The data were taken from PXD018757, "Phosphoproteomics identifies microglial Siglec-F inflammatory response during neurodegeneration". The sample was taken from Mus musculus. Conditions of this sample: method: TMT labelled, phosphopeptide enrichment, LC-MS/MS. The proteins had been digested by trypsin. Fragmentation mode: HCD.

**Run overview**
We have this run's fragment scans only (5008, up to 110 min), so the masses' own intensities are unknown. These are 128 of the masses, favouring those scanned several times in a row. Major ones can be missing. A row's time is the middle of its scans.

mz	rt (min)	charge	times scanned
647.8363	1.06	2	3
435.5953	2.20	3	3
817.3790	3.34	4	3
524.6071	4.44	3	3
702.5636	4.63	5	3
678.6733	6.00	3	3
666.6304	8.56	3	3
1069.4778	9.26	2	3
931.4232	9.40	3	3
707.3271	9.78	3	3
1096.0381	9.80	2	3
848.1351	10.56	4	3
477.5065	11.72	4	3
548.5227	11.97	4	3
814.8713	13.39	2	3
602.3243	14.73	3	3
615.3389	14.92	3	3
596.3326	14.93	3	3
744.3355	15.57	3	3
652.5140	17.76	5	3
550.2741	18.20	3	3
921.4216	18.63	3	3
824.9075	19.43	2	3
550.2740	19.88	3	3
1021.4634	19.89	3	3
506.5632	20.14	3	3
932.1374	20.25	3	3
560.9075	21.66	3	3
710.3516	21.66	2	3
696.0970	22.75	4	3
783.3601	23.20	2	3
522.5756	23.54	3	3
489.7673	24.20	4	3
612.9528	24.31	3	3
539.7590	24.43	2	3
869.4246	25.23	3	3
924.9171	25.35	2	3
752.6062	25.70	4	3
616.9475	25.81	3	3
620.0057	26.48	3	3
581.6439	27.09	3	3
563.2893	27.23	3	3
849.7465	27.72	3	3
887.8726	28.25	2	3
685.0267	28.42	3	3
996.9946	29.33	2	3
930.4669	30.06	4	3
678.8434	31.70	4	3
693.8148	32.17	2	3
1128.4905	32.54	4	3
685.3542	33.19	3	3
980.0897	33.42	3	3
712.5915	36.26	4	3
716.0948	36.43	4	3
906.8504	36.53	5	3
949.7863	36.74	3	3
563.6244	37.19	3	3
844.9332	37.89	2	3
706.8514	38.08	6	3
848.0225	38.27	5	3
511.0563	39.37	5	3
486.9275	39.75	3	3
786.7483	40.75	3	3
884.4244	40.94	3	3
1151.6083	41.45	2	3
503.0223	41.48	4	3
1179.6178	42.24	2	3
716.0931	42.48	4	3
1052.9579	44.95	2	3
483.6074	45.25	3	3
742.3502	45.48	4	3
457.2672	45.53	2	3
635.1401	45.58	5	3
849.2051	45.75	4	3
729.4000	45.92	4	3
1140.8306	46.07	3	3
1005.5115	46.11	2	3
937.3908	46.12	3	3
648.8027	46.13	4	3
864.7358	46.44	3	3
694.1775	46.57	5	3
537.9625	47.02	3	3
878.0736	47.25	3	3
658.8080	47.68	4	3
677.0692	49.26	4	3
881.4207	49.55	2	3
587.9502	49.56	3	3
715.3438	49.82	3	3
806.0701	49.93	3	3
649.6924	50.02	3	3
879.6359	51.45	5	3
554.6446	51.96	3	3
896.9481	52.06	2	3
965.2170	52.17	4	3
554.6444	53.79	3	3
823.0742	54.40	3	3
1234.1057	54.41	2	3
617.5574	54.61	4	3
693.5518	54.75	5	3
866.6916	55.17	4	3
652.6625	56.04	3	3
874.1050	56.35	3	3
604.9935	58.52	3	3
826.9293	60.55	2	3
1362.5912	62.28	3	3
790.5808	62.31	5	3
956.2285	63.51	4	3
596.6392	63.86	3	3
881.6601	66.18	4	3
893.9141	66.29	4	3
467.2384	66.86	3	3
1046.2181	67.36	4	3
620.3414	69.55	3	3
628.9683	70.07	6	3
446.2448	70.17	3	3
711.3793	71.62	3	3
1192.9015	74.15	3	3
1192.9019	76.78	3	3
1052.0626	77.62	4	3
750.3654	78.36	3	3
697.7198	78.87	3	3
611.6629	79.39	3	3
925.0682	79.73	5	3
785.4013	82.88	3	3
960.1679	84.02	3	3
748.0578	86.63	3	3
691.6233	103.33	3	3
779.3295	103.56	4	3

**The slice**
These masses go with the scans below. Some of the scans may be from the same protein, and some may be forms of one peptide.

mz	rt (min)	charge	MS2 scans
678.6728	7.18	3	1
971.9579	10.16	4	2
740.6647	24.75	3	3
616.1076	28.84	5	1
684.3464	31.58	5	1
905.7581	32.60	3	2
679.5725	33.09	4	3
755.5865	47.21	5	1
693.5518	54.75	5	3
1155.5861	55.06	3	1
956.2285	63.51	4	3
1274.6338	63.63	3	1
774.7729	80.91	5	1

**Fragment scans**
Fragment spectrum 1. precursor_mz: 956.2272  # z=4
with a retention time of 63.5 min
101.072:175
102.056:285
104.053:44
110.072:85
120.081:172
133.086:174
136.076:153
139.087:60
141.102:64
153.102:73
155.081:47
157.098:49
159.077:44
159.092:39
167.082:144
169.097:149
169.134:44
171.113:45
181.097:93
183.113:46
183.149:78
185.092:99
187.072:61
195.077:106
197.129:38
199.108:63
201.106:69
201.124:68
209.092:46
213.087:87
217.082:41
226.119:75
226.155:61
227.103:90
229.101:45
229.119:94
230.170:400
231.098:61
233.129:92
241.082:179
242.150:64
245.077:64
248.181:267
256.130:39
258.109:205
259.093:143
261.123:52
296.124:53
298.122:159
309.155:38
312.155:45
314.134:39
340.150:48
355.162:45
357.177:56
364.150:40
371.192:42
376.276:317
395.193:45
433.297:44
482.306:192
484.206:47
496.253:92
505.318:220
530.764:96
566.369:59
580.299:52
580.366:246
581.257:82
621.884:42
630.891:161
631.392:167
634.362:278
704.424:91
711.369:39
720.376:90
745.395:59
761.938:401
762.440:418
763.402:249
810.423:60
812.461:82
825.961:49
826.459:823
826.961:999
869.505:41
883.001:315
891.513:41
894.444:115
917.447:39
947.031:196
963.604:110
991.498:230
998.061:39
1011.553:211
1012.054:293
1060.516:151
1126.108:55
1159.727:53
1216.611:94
Top candidate: [+229.1629]-FK[+229.1629]TQPVTFDEIQEVEEEGVS[+79.9663]PMEEEK[+229.1629] (confident)
Peak identities: y1+ at 376.276 | y2+ at 505.318 | y3+ at 634.362 | y4+ at 763.402 | y5+ at 894.444 | y6+ at 991.498 | y6++ at 496.253 | b4+ at 963.604 | b4++ at 482.306 | b6+ at 1159.727 | b6++ at 580.366 | b7++ at 630.891 | b8++ at 704.424 | b9++ at 761.938 | b10++ at 826.459 | b11++ at 883.001 | b12++ at 947.031 | b13++ at 1011.553 | y4-H2O+ at 745.395 | y7-H3PO4+ at 1060.516 | y7-H3PO4++ at 530.764 | y8-H3PO4++ at 580.299 | y9-H3PO4+ at 1216.611 | b7-H2O++ at 621.884 | internal QEV at 357.177 | internal TFD at 364.150 | internal EIQ at 371.192 | Imm-Q at 101.072 | Imm-E at 102.056 | Imm-M at 104.053 | Imm-F at 120.081 | whole tag at 230.170 | b7++ isotope at 631.392 | b9++ isotope at 762.440 | b10++ isotope at 826.961 | b13++ isotope at 1012.054

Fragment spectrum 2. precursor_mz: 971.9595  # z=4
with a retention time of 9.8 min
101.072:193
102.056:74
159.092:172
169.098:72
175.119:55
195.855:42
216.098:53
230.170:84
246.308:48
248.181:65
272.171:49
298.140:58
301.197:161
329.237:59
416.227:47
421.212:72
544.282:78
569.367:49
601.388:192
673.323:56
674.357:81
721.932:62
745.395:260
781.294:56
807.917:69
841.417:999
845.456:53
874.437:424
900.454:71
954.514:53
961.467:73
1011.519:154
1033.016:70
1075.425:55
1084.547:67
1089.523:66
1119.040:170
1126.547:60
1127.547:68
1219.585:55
Top candidate: [+229.1629]-VSEEAESQQWDT[+79.9663]SK[+229.1629]GDQVSQN[+0.9840]GLPAEQGSPR isolated at M+1 (probable)
Peak identities: y1+ at 175.119 | y2+ at 272.171 | y4+ at 416.227 | y5+ at 544.282 | y6+ at 673.323 | y8+ at 841.417 | y8++ at 421.212 | y9+ at 954.514 | y10+ at 1011.519 | y11+ at 1126.547 | b1+ at 329.237 | b4+ at 674.357 | b5+ at 745.395 | b6+ at 874.437 | b7+ at 961.467 | b8+ at 1089.523 | y19-NH3++ at 1084.547 | internal PA at 169.098 | internal SQ at 216.098 | internal PAE at 298.140 | Imm-Q at 101.072 | Imm-E at 102.056 | Imm-W at 159.092 | whole tag at 230.170 | y11+ isotope at 1127.547

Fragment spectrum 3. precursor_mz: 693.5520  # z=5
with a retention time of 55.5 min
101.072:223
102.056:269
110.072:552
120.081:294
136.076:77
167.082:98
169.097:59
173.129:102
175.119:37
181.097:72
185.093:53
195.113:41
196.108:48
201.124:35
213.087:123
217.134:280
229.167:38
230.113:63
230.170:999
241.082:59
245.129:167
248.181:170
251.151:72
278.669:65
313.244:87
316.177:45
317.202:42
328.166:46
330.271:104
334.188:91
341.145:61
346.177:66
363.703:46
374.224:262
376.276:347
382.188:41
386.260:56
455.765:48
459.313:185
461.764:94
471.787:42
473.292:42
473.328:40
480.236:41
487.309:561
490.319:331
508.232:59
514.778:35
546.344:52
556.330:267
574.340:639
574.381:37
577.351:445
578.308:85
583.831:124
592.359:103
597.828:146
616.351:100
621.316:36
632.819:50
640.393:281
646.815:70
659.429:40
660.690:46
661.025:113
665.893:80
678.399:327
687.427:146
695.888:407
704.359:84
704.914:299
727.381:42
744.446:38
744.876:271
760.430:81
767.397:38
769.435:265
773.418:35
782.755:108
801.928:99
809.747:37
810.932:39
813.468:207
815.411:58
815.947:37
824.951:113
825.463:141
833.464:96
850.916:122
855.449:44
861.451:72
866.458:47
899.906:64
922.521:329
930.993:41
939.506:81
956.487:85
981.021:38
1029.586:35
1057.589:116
Top candidate: [+229.1629]-SGISLGS[+79.9663]PFHLT[+79.9663]PDQEEK[+229.1629]PFTSNK[+229.1629] (confident)
Peak identities: y1+ at 376.276 | y2+ at 490.319 | y3+ at 577.351 | y4+ at 678.399 | y5+ at 825.463 | y6+ at 922.521 | y6++ at 461.764 | y7++ at 640.393 | y8++ at 704.914 | y9++ at 769.435 | y10++ at 833.464 | y12++ at 939.506 | b1+ at 317.202 | b2+ at 374.224 | b3+ at 487.309 | b4+ at 574.340 | b5+ at 687.427 | b6+ at 744.446 | b10++ at 646.815 | b14++ at 899.906 | y2-NH3+ at 473.292 | y9-H2O++ at 760.430 | y10-NH3++ at 824.951 | y12-NH3++ at 930.993 | y13-H3PO4++ at 981.021 | b4-H2O+ at 556.330 | b7-H3PO4+ at 813.468 | b9-H3PO4+ at 1057.589 | b10-H3PO4++ at 597.828 | b12-H3PO4++ at 744.876 | b14-H3PO4++ at 850.916 | a3+ at 459.313 | a4+ at 546.344 | a5+ at 659.429 | internal IS-CO at 173.129 | internal PD-CO at 185.093 | internal IS at 201.124 | internal PD at 213.087 | internal PF-CO at 217.134 | internal PF at 245.129 | internal HL at 251.151 | internal PFT-H2O at 328.166 | internal PDQ at 341.145 | internal PFT at 346.177 | internal PFH at 382.188 | internal EEK[+229.1629] at 616.351 | internal PDQEEK[+229.1629] at 956.487 | Imm-Q at 101.072 | Imm-E at 102.056 | Imm-H at 110.072 | Imm-F at 120.081 | whole tag at 230.170

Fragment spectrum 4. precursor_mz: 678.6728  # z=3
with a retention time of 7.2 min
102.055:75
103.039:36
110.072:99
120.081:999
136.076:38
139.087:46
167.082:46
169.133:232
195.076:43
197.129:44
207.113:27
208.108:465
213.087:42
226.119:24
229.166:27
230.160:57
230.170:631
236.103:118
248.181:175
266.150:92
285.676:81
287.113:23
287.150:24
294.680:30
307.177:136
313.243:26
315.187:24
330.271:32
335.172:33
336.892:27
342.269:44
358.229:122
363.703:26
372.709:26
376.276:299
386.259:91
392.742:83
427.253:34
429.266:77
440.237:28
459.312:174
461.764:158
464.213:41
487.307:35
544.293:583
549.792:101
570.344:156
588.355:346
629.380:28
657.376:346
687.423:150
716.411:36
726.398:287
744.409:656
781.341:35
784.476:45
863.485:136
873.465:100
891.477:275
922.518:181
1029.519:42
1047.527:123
Top candidate: unidentified

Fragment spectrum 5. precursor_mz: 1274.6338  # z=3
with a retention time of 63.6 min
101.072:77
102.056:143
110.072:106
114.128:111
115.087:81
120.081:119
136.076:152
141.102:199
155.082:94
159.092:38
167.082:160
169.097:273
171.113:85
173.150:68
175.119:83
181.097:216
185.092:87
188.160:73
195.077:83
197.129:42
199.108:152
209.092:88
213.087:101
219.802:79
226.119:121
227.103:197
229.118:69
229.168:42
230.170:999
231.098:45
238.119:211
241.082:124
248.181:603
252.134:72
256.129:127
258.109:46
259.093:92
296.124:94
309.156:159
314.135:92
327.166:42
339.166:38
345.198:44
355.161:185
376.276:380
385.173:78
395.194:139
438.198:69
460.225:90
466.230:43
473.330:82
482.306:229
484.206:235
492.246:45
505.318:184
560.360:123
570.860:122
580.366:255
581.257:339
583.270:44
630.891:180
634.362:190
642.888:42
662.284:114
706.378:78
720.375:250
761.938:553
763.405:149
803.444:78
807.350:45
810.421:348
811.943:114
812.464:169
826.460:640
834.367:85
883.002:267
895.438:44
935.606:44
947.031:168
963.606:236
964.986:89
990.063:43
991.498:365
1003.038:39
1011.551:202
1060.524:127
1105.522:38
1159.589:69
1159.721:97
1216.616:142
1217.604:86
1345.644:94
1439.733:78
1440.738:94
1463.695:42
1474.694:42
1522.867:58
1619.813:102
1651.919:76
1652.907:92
The same neutral mass as scan 1, at another charge and at about the same time. Shared peaks include that scan's b11++, b12++, b13++, y1+, y2+, y3+, y4+ and y6+.
Top candidate: [+229.1629]-FK[+229.1629]TQPVTFDEIQEVEEEGVS[+79.9663]PMEEEK[+229.1629] (confident)
Peak identities: y1+ at 376.276 | y2+ at 505.318 | y3+ at 634.362 | y4+ at 763.405 | y6+ at 991.498 | b4+ at 963.606 | b4++ at 482.306 | b6+ at 1159.721 | b6++ at 580.366 | b7++ at 630.891 | b9+ at 1522.867 | b9++ at 761.938 | b10+ at 1651.919 | b10++ at 826.460 | b11++ at 883.002 | b12++ at 947.031 | b13++ at 1011.551 | y7-H3PO4+ at 1060.524 | y8-H3PO4+ at 1159.589 | y9-H3PO4+ at 1216.616 | y10-H3PO4+ at 1345.644 | y11-H3PO4+ at 1474.694 | b13-NH3++ at 1003.038 | a4+ at 935.606 | internal TQP-H2O at 309.156 | internal TQP at 327.166 | Imm-Q at 101.072 | Imm-E at 102.056 | Imm-F at 120.081 | whole tag at 230.170

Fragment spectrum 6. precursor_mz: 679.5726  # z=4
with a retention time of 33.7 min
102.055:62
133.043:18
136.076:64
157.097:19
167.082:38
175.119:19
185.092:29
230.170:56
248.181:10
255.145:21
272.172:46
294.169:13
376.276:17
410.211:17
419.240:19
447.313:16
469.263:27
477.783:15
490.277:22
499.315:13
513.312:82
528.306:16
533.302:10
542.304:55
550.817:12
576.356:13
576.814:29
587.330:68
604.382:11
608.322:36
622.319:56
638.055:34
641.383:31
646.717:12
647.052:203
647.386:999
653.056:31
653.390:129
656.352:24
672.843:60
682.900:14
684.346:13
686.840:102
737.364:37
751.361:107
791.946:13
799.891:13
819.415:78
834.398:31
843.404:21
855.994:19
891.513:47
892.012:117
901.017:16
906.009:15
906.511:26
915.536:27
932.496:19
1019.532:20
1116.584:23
Top candidate: [+229.1629]-ERPQLTEC[+57.0215]EEPSIYS[+79.9663]PAFPR (confident)
Peak identities: y1+ at 175.119 | y2+ at 272.172 | y3+ at 419.240 | y4+ at 490.277 | y5+ at 587.330 | y5++ at 294.169 | b6++ at 477.783 | b7++ at 542.304 | b8++ at 622.319 | b9++ at 686.840 | b10++ at 751.361 | b11++ at 799.891 | b12++ at 843.404 | y2-NH3+ at 255.145 | y6-H3PO4+ at 656.352 | y7-H3PO4+ at 819.415 | y7-H3PO4++ at 410.211 | y8-H3PO4+ at 932.496 | y9-H3PO4+ at 1019.532 | y10-H3PO4+ at 1116.584 | b7-H2O++ at 533.302 | b12-H2O++ at 834.398 | Imm-E at 102.055 | Imm-C(cam) at 133.043 | Imm-Y at 136.076 | whole tag at 230.170

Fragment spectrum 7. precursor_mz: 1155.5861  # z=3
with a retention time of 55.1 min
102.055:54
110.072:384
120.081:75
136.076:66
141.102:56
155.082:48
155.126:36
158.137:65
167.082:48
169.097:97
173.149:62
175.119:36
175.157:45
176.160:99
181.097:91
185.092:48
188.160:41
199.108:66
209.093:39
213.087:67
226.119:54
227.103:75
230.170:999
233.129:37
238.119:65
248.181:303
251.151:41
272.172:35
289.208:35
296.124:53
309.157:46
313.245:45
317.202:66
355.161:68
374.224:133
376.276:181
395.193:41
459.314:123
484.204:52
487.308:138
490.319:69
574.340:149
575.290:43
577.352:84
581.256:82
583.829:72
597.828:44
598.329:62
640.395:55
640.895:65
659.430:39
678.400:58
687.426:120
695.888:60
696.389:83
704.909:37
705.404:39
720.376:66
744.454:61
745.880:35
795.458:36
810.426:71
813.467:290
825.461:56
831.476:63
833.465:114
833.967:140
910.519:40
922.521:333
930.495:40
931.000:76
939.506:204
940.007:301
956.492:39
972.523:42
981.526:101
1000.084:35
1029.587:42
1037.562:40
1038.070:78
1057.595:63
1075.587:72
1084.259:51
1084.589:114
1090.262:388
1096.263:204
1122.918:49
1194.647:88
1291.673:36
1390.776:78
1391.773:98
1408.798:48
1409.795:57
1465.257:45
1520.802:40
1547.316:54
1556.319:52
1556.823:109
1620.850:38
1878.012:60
Top candidate: [+229.1629]-SGISLGS[+79.9663]PFHLT[+79.9663]PDQEEK[+229.1629]PFTSNK[+229.1629] isolated at M+1 (confident)
Peak identities: y1+ at 376.276 | y2+ at 490.319 | y3+ at 577.352 | y4+ at 678.400 | y5+ at 825.461 | y6+ at 922.521 | y7++ at 640.395 | y8++ at 704.909 | y10++ at 833.465 | y12+ at 1878.012 | y12++ at 939.506 | b1+ at 317.202 | b2+ at 374.224 | b3+ at 487.308 | b4+ at 574.340 | b5+ at 687.426 | b6+ at 744.454 | y12-H2O++ at 930.495 | y12-NH3++ at 931.000 | y14-H3PO4++ at 1037.562 | b7-H3PO4+ at 813.467 | b8-H3PO4+ at 910.519 | b9-H3PO4+ at 1057.595 | b10-H3PO4+ at 1194.647 | b10-H3PO4++ at 597.828 | a1+ at 289.208 | a3+ at 459.314 | a5+ at 659.430 | internal PDQEEK[+229.1629] at 956.492 | Imm-E at 102.055 | Imm-H at 110.072 | Imm-F at 120.081 | whole tag at 230.170 | b10-H3PO4++ isotope at 598.329 | y7++ isotope at 640.895 | y8++ isotope at 705.404 | y10++ isotope at 833.967 | y12++ isotope at 940.007 | y14-H3PO4++ isotope at 1038.070

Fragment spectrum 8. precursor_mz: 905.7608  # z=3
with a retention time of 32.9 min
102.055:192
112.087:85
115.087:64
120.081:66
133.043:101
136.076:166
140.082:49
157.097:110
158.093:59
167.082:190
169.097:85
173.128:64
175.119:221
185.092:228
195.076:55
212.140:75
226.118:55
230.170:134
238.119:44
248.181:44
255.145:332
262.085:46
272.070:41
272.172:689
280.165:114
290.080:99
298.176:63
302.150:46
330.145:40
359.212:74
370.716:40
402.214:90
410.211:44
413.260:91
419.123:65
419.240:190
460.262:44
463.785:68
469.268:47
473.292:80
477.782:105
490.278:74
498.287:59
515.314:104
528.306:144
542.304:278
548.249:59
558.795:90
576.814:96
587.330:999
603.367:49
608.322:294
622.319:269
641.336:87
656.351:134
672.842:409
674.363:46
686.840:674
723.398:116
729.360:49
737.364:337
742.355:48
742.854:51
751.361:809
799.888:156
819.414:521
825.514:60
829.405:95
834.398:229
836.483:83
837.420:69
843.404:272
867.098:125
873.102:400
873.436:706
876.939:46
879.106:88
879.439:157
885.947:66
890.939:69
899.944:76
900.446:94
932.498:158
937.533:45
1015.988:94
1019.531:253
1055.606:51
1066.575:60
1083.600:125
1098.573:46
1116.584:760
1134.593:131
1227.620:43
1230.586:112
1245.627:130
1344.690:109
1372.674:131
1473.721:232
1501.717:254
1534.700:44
The same neutral mass as scan 6, at another charge. Recurring here: that scan's b10++, b11++, b12++, y1+, y2+, y3+, y4+ and y5+.
Top candidate: [+229.1629]-ERPQLTEC[+57.0215]EEPSIYS[+79.9663]PAFPR (confident)
Peak identities: y1+ at 175.119 | y2+ at 272.172 | y3+ at 419.240 | y4+ at 490.278 | y5+ at 587.330 | b1+ at 359.212 | b2+ at 515.314 | b4++ at 370.716 | b6++ at 477.782 | b7+ at 1083.600 | b7++ at 542.304 | b8++ at 622.319 | b9+ at 1372.674 | b9++ at 686.840 | b10+ at 1501.717 | b10++ at 751.361 | b11++ at 799.888 | b12++ at 843.404 | b13++ at 899.944 | y1-NH3+ at 158.093 | y2-NH3+ at 255.145 | y3-NH3+ at 402.214 | y6-H3PO4+ at 656.351 | y7-H3PO4+ at 819.414 | y7-H3PO4++ at 410.211 | y8-H3PO4+ at 932.498 | y9-H3PO4+ at 1019.531 | y10-H3PO4+ at 1116.584 | y10-H3PO4++ at 558.795 | y11-H3PO4+ at 1245.627 | y13-H3PO4+ at 1534.700 | b2-NH3+ at 498.287 | b3-NH3++ at 298.176 | b4-NH3+ at 723.398 | b5-NH3+ at 836.483 | b6-NH3+ at 937.533 | b6-NH3++ at 469.268 | b7-NH3+ at 1066.575 | b10-H2O++ at 742.355 | b10-NH3++ at 742.854 | b12-H2O++ at 834.398 | b13-H2O++ at 890.939 | b15-H3PO4++ at 1015.988 | a7+ at 1055.606 | a10+ at 1473.721 | precursor-H3PO4+++ at 873.102 | internal PS-CO at 157.097 | internal PS-H2O at 167.082 | internal PA at 169.097 | internal PS at 185.092 | internal PQ at 226.118 | internal EC[+57.0215]-CO at 262.085 | internal EC[+57.0215]-H2O at 272.070 | internal EC[+57.0215] at 290.080 | internal EC[+57.0215]E at 419.123 | Imm-E at 102.055 | Imm-R-NH3 at 112.087 | Imm-F at 120.081 | Imm-C(cam) at 133.043 | Imm-Y at 136.076 | whole tag at 230.170 | precursor-H3PO4+++ isotope at 873.436 | b13++ isotope at 900.446

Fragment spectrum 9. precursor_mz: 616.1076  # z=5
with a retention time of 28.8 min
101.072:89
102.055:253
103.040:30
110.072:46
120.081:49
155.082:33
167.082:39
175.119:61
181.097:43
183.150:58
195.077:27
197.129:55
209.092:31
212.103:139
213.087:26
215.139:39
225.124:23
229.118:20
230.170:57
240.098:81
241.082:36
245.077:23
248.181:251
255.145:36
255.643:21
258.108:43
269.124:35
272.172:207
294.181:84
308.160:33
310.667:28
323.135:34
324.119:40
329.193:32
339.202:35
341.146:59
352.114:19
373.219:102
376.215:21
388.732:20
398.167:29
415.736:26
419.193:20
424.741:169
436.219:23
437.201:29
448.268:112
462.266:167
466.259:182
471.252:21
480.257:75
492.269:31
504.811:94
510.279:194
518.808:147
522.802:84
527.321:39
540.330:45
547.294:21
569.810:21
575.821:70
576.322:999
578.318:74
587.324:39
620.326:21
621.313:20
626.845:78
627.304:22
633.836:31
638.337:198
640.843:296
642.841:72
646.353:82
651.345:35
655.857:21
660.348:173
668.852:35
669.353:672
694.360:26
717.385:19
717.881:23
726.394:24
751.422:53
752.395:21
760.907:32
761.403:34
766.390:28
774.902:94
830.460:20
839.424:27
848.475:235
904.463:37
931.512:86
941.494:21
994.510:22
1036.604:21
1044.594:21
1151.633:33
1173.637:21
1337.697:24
Top candidate: [+229.1629]-SYWLGSGRTEAWEWSWPWAHTPR isolated at M+1 (unlikely)
Peak identities: y1+ at 175.119 | y2+ at 272.172 | y3+ at 373.219 | y4+ at 510.279 | y4++ at 255.643 | y2-NH3+ at 255.145 | y4-H2O+ at 492.269 | Imm-E at 102.055 | Imm-H at 110.072 | whole tag at 230.170

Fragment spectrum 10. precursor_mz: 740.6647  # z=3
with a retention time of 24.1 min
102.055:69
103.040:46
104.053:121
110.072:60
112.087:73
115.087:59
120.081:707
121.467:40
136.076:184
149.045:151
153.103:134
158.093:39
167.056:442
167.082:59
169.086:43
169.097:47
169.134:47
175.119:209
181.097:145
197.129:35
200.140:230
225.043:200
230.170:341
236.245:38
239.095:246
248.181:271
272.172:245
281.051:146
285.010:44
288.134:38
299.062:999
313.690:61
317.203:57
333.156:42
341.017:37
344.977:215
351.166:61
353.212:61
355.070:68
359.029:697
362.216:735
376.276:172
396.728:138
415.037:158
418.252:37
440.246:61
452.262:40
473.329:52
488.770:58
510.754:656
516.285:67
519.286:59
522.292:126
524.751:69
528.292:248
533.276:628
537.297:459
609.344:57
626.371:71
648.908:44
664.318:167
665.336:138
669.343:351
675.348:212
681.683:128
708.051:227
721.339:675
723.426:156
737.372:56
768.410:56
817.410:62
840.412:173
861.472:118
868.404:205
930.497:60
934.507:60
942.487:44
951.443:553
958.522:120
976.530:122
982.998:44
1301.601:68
Top candidate: [+229.1629]-STDMGFT[+79.9663]PPSS[+79.9663]PPTRPR (probable)
Peak identities: y1+ at 175.119 | y2+ at 272.172 | y5+ at 626.371 | y5++ at 313.690 | y6+ at 723.426 | y6++ at 362.216 | b1+ at 317.203 | b2+ at 418.252 | b3+ at 533.276 | b4+ at 664.318 | b5+ at 721.339 | b6+ at 868.404 | y1-NH3+ at 158.093 | y5-NH3+ at 609.344 | y6-H2O++ at 353.212 | y7-H3PO4++ at 396.728 | y8-H3PO4++ at 440.246 | y9-H3PO4+ at 976.530 | y9-H3PO4++ at 488.770 | y10-H3PO4++ at 537.297 | b7-H3PO4+ at 951.443 | a6+ at 840.412 | internal PPTR at 452.262 | Imm-M at 104.053 | Imm-R-NH3 at 112.087 | Imm-F at 120.081 | whole tag at 230.170

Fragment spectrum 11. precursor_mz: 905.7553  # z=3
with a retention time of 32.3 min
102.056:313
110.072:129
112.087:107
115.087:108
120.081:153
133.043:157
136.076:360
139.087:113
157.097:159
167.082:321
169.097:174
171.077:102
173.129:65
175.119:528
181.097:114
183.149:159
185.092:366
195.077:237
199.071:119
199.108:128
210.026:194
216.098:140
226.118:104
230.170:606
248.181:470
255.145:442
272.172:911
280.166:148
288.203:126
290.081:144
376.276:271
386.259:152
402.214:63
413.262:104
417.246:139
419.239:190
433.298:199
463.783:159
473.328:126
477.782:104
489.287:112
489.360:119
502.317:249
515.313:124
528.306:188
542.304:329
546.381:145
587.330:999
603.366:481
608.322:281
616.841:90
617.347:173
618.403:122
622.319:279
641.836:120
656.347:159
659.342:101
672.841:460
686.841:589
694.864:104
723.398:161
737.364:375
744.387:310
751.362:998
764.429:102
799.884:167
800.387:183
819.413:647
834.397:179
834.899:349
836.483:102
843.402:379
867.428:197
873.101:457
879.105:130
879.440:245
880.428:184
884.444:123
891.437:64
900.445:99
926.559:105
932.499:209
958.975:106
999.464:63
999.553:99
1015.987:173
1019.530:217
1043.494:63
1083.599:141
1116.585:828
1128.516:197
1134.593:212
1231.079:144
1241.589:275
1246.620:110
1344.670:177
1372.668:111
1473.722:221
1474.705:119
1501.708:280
The same precursor as scan 8. Shared peaks include that scan's b10+, b10++, b11++, b12++, y1+, y2+, y3+ and y5+.
Top candidate: [+229.1629]-ERPQLTEC[+57.0215]EEPSIYS[+79.9663]PAFPR (probable)
Peak identities: y1+ at 175.119 | y2+ at 272.172 | y3+ at 419.239 | y5+ at 587.330 | b2+ at 515.313 | b6++ at 477.782 | b7+ at 1083.599 | b7++ at 542.304 | b8++ at 622.319 | b9+ at 1372.668 | b9++ at 686.841 | b10+ at 1501.708 | b10++ at 751.362 | b11++ at 799.884 | b12++ at 843.402 | y2-NH3+ at 255.145 | y3-NH3+ at 402.214 | y6-H3PO4+ at 656.347 | y7-H3PO4+ at 819.413 | y8-H3PO4+ at 932.499 | y9-H3PO4+ at 1019.530 | y10-H3PO4+ at 1116.585 | b4-NH3+ at 723.398 | b5-NH3+ at 836.483 | b12-H2O++ at 834.397 | b13-NH3++ at 891.437 | b15-H3PO4++ at 1015.987 | a9+ at 1344.670 | a10+ at 1473.722 | precursor-H3PO4+++ at 873.101 | internal PS-CO at 157.097 | internal PS-H2O at 167.082 | internal PA at 169.097 | internal PS at 185.092 | internal PQ at 226.118 | internal EC[+57.0215] at 290.081 | Imm-E at 102.056 | Imm-R-NH3 at 112.087 | Imm-F at 120.081 | Imm-C(cam) at 133.043 | Imm-Y at 136.076 | whole tag at 230.170 | b11++ isotope at 800.387 | b12-H2O++ isotope at 834.899

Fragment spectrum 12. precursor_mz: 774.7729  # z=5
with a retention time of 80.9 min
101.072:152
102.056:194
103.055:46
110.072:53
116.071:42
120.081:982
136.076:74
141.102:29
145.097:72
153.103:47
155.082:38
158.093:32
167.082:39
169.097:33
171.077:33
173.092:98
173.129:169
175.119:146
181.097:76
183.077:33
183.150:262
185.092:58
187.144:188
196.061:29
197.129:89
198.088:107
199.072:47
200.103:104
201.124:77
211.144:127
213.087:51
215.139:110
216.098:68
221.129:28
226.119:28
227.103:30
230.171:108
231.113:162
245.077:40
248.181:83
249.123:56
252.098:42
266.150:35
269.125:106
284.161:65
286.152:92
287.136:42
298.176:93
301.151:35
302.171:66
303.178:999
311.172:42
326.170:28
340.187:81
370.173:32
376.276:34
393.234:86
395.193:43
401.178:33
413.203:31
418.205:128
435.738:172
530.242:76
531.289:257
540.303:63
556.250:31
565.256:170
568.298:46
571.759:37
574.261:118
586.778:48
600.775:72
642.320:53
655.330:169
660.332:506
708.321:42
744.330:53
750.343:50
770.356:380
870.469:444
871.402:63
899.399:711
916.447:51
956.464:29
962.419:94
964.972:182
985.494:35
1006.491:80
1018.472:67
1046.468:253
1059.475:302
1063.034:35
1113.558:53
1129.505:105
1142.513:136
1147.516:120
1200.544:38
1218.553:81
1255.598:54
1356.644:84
Top candidate: [+229.1629]-YFDDEFTAQSITIT[+79.9663]PPDRYDSLDPLELDQR (confident)
Peak identities: y1+ at 175.119 | y2+ at 303.178 | y3+ at 418.205 | y4+ at 531.289 | y4++ at 266.150 | y5+ at 660.332 | y7+ at 870.469 | y7++ at 435.738 | y8+ at 985.494 | y15++ at 916.447 | y16++ at 964.972 | b1+ at 393.234 | b2+ at 540.303 | b3+ at 655.330 | b4+ at 770.356 | b5+ at 899.399 | b6+ at 1046.468 | b7+ at 1147.516 | b8+ at 1218.553 | y1-NH3+ at 158.093 | y2-NH3+ at 286.152 | y3-NH3+ at 401.178 | y5-H2O+ at 642.320 | y16-NH3++ at 956.464 | y17-H3PO4++ at 1006.491 | y18-H3PO4++ at 1063.034 | y19-H3PO4++ at 1113.558 | b7-H2O+ at 1129.505 | b8-H2O+ at 1200.544 | a5+ at 871.402 | a6+ at 1018.472 | internal TA-CO at 145.097 | internal TA-H2O at 155.082 | internal TA at 173.092 | internal SI-CO at 173.129 | internal PL-CO at 183.150 | internal PD-CO at 185.092 | internal IT-CO at 187.144 | internal IT-H2O at 197.129 | internal QS-H2O at 198.088 | internal AQ at 200.103 | internal SI at 201.124 | internal PL at 211.144 | internal PD at 213.087 | internal IT at 215.139 | internal QS at 216.098 | internal FT-CO at 221.129 | internal FT-H2O at 231.113 | internal DE at 245.077 | internal FT at 249.123 | internal AQS-H2O at 269.125 | internal SIT-H2O at 284.161 | internal AQS at 287.136 | internal TAQ at 301.151 | internal SIT at 302.171 | internal LDP at 326.170 | internal PLE at 340.187 | internal SLDP at 413.203 | internal PLELD at 568.298 | internal PPDRYD at 744.330 | Imm-Q at 101.072 | Imm-E at 102.056 | Imm-F at 120.081 | Imm-Y at 136.076 | whole tag at 230.171

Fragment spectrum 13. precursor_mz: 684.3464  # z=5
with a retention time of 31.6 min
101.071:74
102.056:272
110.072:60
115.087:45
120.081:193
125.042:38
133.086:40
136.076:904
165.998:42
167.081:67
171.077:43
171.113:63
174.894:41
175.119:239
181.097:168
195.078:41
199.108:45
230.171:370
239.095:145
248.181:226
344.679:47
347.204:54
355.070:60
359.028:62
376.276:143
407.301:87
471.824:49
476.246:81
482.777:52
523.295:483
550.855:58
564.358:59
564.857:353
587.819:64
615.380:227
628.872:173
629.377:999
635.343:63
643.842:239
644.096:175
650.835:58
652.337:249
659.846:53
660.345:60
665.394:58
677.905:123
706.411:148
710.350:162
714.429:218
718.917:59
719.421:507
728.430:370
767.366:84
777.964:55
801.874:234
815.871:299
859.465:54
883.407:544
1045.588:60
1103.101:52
Top candidate: [+229.1629]-LLK[+229.1629]EGEEPTVYS[+79.9663]DDEEPK[+229.1629]DETAR (probable); else [+229.1629]-LLK[+229.1629]EGEEPTVY[+79.9663]SDDEEPK[+229.1629]DETAR (unlikely)
Peak identities (best match): y1+ at 175.119 | y3+ at 347.204 | y4+ at 476.246 | y7+ at 1045.588 | y7++ at 523.295 | y8++ at 587.819 | y9++ at 652.337 | y11++ at 767.366 | b3++ at 407.301 | b4++ at 471.824 | b6++ at 564.857 | b7++ at 629.377 | b8++ at 677.905 | b9++ at 728.430 | b10++ at 777.964 | y12-H3PO4++ at 801.874 | y13-H3PO4++ at 883.407 | b9-H2O++ at 719.421 | internal PT-CO at 171.113 | internal PT-H2O at 181.097 | internal PT at 199.108 | Imm-E at 102.056 | Imm-Y at 136.076 | whole tag at 230.171

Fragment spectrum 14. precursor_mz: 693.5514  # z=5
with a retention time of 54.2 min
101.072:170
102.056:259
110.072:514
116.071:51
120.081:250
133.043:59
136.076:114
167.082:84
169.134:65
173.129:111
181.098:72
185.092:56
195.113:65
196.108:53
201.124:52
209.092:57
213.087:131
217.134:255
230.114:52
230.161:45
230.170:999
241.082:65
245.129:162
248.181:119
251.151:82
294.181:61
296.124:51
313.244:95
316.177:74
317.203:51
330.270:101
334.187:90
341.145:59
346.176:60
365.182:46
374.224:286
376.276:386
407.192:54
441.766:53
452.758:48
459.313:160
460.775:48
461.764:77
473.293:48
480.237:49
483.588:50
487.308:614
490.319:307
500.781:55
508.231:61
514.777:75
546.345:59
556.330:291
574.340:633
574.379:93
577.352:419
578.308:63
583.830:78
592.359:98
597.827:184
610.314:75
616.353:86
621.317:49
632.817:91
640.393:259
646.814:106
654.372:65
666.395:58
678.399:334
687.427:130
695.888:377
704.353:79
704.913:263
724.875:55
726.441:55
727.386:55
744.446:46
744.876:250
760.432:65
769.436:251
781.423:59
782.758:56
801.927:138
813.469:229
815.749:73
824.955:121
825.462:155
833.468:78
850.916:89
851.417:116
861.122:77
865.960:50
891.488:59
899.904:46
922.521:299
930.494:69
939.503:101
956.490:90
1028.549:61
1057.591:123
The same precursor as scan 3. The peaks in common include scan 3's y5+, y6+, y6++, y7++, y8++, y9++, y10++ and y12++.
Top candidate: [+229.1629]-SGISLGS[+79.9663]PFHLT[+79.9663]PDQEEK[+229.1629]PFTSNK[+229.1629] (confident)
Peak identities: y1+ at 376.276 | y2+ at 490.319 | y3+ at 577.352 | y4+ at 678.399 | y5+ at 825.462 | y6+ at 922.521 | y6++ at 461.764 | y7++ at 640.393 | y8++ at 704.913 | y9++ at 769.436 | y10++ at 833.468 | y12++ at 939.503 | b1+ at 317.203 | b2+ at 374.224 | b3+ at 487.308 | b4+ at 574.340 | b5+ at 687.427 | b6+ at 744.446 | b10++ at 646.814 | b14++ at 899.904 | y2-NH3+ at 473.293 | y6-H2O++ at 452.758 | y9-H2O++ at 760.432 | y10-NH3++ at 824.955 | y12-H2O++ at 930.494 | b4-H2O+ at 556.330 | b6-H2O+ at 726.441 | b7-H3PO4+ at 813.469 | b9-H3PO4+ at 1057.591 | b10-H3PO4++ at 597.827 | b11-H3PO4++ at 654.372 | b12-H3PO4++ at 744.876 | b14-H3PO4++ at 850.916 | a3+ at 459.313 | a4+ at 546.345 | internal IS-CO at 173.129 | internal PD-CO at 185.092 | internal IS at 201.124 | internal PD at 213.087 | internal PF-CO at 217.134 | internal PF at 245.129 | internal HL at 251.151 | internal PDQ at 341.145 | internal PFT at 346.176 | internal EEK[+229.1629] at 616.353 | internal PDQEEK[+229.1629] at 956.490 | Imm-Q at 101.072 | Imm-E at 102.056 | Imm-H at 110.072 | Imm-F at 120.081 | whole tag at 230.170 | b14-H3PO4++ isotope at 851.417

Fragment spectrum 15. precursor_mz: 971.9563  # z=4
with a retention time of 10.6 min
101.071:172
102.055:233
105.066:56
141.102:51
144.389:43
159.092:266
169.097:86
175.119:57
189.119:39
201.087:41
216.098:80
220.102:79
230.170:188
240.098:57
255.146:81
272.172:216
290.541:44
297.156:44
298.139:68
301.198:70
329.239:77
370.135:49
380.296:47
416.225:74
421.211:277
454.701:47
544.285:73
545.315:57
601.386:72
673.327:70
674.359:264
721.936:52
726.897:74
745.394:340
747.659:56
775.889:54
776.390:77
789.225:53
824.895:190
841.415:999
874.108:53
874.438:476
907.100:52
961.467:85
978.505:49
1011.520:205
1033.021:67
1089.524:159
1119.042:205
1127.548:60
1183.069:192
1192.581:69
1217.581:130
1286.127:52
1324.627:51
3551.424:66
Top candidate: [+229.1629]-VSEEAESQQWDT[+79.9663]SK[+229.1629]GDQVSQN[+0.9840]GLPAEQGSPR isolated at M+1 (possible); else [+229.1629]-VSEEAESQQWDTSK[+229.1629]GDQVS[+79.9663]QNGLPAEQGSPR isolated at M+2 (unlikely); else [+229.1629]-VSEEAESQQWDTS[+79.9663]K[+229.1629]GDQVSQNGLPAEQGSPR isolated at M+2 (unlikely); else [+229.1629]-VSEEAESQQWDT[+79.9663]SK[+229.1629]GDQVSQNGLPAEQGSPR isolated at M+2 (unlikely)
Peak identities (best match): y1+ at 175.119 | y2+ at 272.172 | y4+ at 416.225 | y5+ at 544.285 | y6+ at 673.327 | y8+ at 841.415 | y8++ at 421.211 | y10+ at 1011.520 | b1+ at 329.239 | b3+ at 545.315 | b4+ at 674.359 | b5+ at 745.394 | b6+ at 874.438 | b7+ at 961.467 | b8+ at 1089.524 | b9+ at 1217.581 | y2-NH3+ at 255.146 | y13-NH3+ at 1324.627 | y15-H2O++ at 775.889 | internal PA-CO at 141.102 | internal PA at 169.097 | internal EA at 201.087 | internal SQ at 216.098 | internal PAE at 298.139 | Imm-Q at 101.071 | Imm-E at 102.055 | Imm-W at 159.092 | whole tag at 230.170 | y15-H2O++ isotope at 776.390

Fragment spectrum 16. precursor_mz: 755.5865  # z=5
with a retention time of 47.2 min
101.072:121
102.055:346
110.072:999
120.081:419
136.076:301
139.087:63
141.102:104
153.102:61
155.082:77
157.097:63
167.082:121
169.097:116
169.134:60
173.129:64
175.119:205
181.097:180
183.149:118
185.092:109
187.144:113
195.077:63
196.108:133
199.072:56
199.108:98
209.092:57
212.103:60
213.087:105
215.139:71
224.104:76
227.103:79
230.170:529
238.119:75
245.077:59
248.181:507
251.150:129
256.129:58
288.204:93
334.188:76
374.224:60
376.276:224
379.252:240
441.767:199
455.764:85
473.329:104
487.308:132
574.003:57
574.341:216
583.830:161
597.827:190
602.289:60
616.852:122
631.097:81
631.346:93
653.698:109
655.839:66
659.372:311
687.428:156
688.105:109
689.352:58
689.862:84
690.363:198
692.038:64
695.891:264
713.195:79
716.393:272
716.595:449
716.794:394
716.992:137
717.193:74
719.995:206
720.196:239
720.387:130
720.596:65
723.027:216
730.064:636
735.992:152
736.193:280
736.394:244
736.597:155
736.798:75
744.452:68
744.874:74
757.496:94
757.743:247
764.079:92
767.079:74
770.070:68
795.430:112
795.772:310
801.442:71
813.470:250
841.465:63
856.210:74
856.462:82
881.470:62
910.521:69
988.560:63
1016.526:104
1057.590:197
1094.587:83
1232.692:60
Against scan 3, this peptide measures about 310.17 Da heavier. The peaks in common include that scan's b2+, b3+, b4+, b5+ and b6+. Shifted by that mass, divided by the ion's charge: scan 3's y6+ to 1232.692 (y9+ here), y6++ to 616.852 (y9++ here), y12++ to 1094.587 (y15++ here).
Top candidate: [+229.1629]-SGISLGS[+79.9663]PFHLT[+79.9663]PDQEEK[+229.1629]PFTSNK[+229.1629]GPR (confident)
Peak identities: y1+ at 175.119 | y9+ at 1232.692 | y9++ at 616.852 | y13+++ at 659.372 | y15++ at 1094.587 | y15+++ at 730.064 | b2+ at 374.224 | b3+ at 487.308 | b4+ at 574.341 | b5+ at 687.428 | b6+ at 744.452 | b7-H3PO4+ at 813.470 | b8-H3PO4+ at 910.521 | b9-H3PO4+ at 1057.590 | b10-H3PO4++ at 597.827 | b12-H3PO4++ at 744.874 | precursor-H3PO4^5 at 735.992 | Imm-Q at 101.072 | Imm-E at 102.055 | Imm-H at 110.072 | Imm-F at 120.081 | whole tag at 230.170 | precursor-H3PO4^5 isotope at 736.193 | precursor-H3PO4^5 2nd isotope at 736.394 | precursor-H3PO4^5 3rd isotope at 736.597

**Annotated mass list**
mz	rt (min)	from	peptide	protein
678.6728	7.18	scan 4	not assigned	-
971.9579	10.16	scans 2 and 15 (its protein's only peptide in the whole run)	[+229.1629]-VSEEAESQQWDT[+79.9663]SK[+229.1629]GDQVSQN[+0.9840]GLPAEQGSPR isolated at M+1	Sptbn1 (rests on one peptide)
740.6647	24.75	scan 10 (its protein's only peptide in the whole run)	[+229.1629]-STDMGFT[+79.9663]PPSS[+79.9663]PPTRPR	Kif21b (rests on one peptide)
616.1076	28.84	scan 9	[+229.1629]-SYWLGSGRTEAWEWSWPWAHTPR isolated at M+1 (only a guess)	-
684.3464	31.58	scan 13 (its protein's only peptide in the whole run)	[+229.1629]-LLK[+229.1629]EGEEPTVYS[+79.9663]DDEEPK[+229.1629]DETAR (site uncertain)	Pgrmc1 (rests on one peptide)
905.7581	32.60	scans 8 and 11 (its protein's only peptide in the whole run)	[+229.1629]-ERPQLTEC[+57.0215]EEPSIYS[+79.9663]PAFPR	Pitpnm1 (rests on one peptide)
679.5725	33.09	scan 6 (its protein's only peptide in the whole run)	[+229.1629]-ERPQLTEC[+57.0215]EEPSIYS[+79.9663]PAFPR	Pitpnm1 (rests on one peptide)
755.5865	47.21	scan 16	[+229.1629]-SGISLGS[+79.9663]PFHLT[+79.9663]PDQEEK[+229.1629]PFTSNK[+229.1629]GPR	Apc
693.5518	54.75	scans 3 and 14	[+229.1629]-SGISLGS[+79.9663]PFHLT[+79.9663]PDQEEK[+229.1629]PFTSNK[+229.1629]	Apc
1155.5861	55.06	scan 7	[+229.1629]-SGISLGS[+79.9663]PFHLT[+79.9663]PDQEEK[+229.1629]PFTSNK[+229.1629] isolated at M+1	Apc
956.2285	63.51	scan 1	[+229.1629]-FK[+229.1629]TQPVTFDEIQEVEEEGVS[+79.9663]PMEEEK[+229.1629]	Ag2
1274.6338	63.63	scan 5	[+229.1629]-FK[+229.1629]TQPVTFDEIQEVEEEGVS[+79.9663]PMEEEK[+229.1629]	Ag2
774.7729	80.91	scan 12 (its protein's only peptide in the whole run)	[+229.1629]-YFDDEFTAQSITIT[+79.9663]PPDRYDSLDPLELDQR	Akt2 (rests on one peptide)

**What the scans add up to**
- Scans 3, 7, 14 and 16: 2 peptides of Adenomatous polyposis coli protein (Apc, Q61315). These scans cover residues 2140-2166 of its 2845 residues.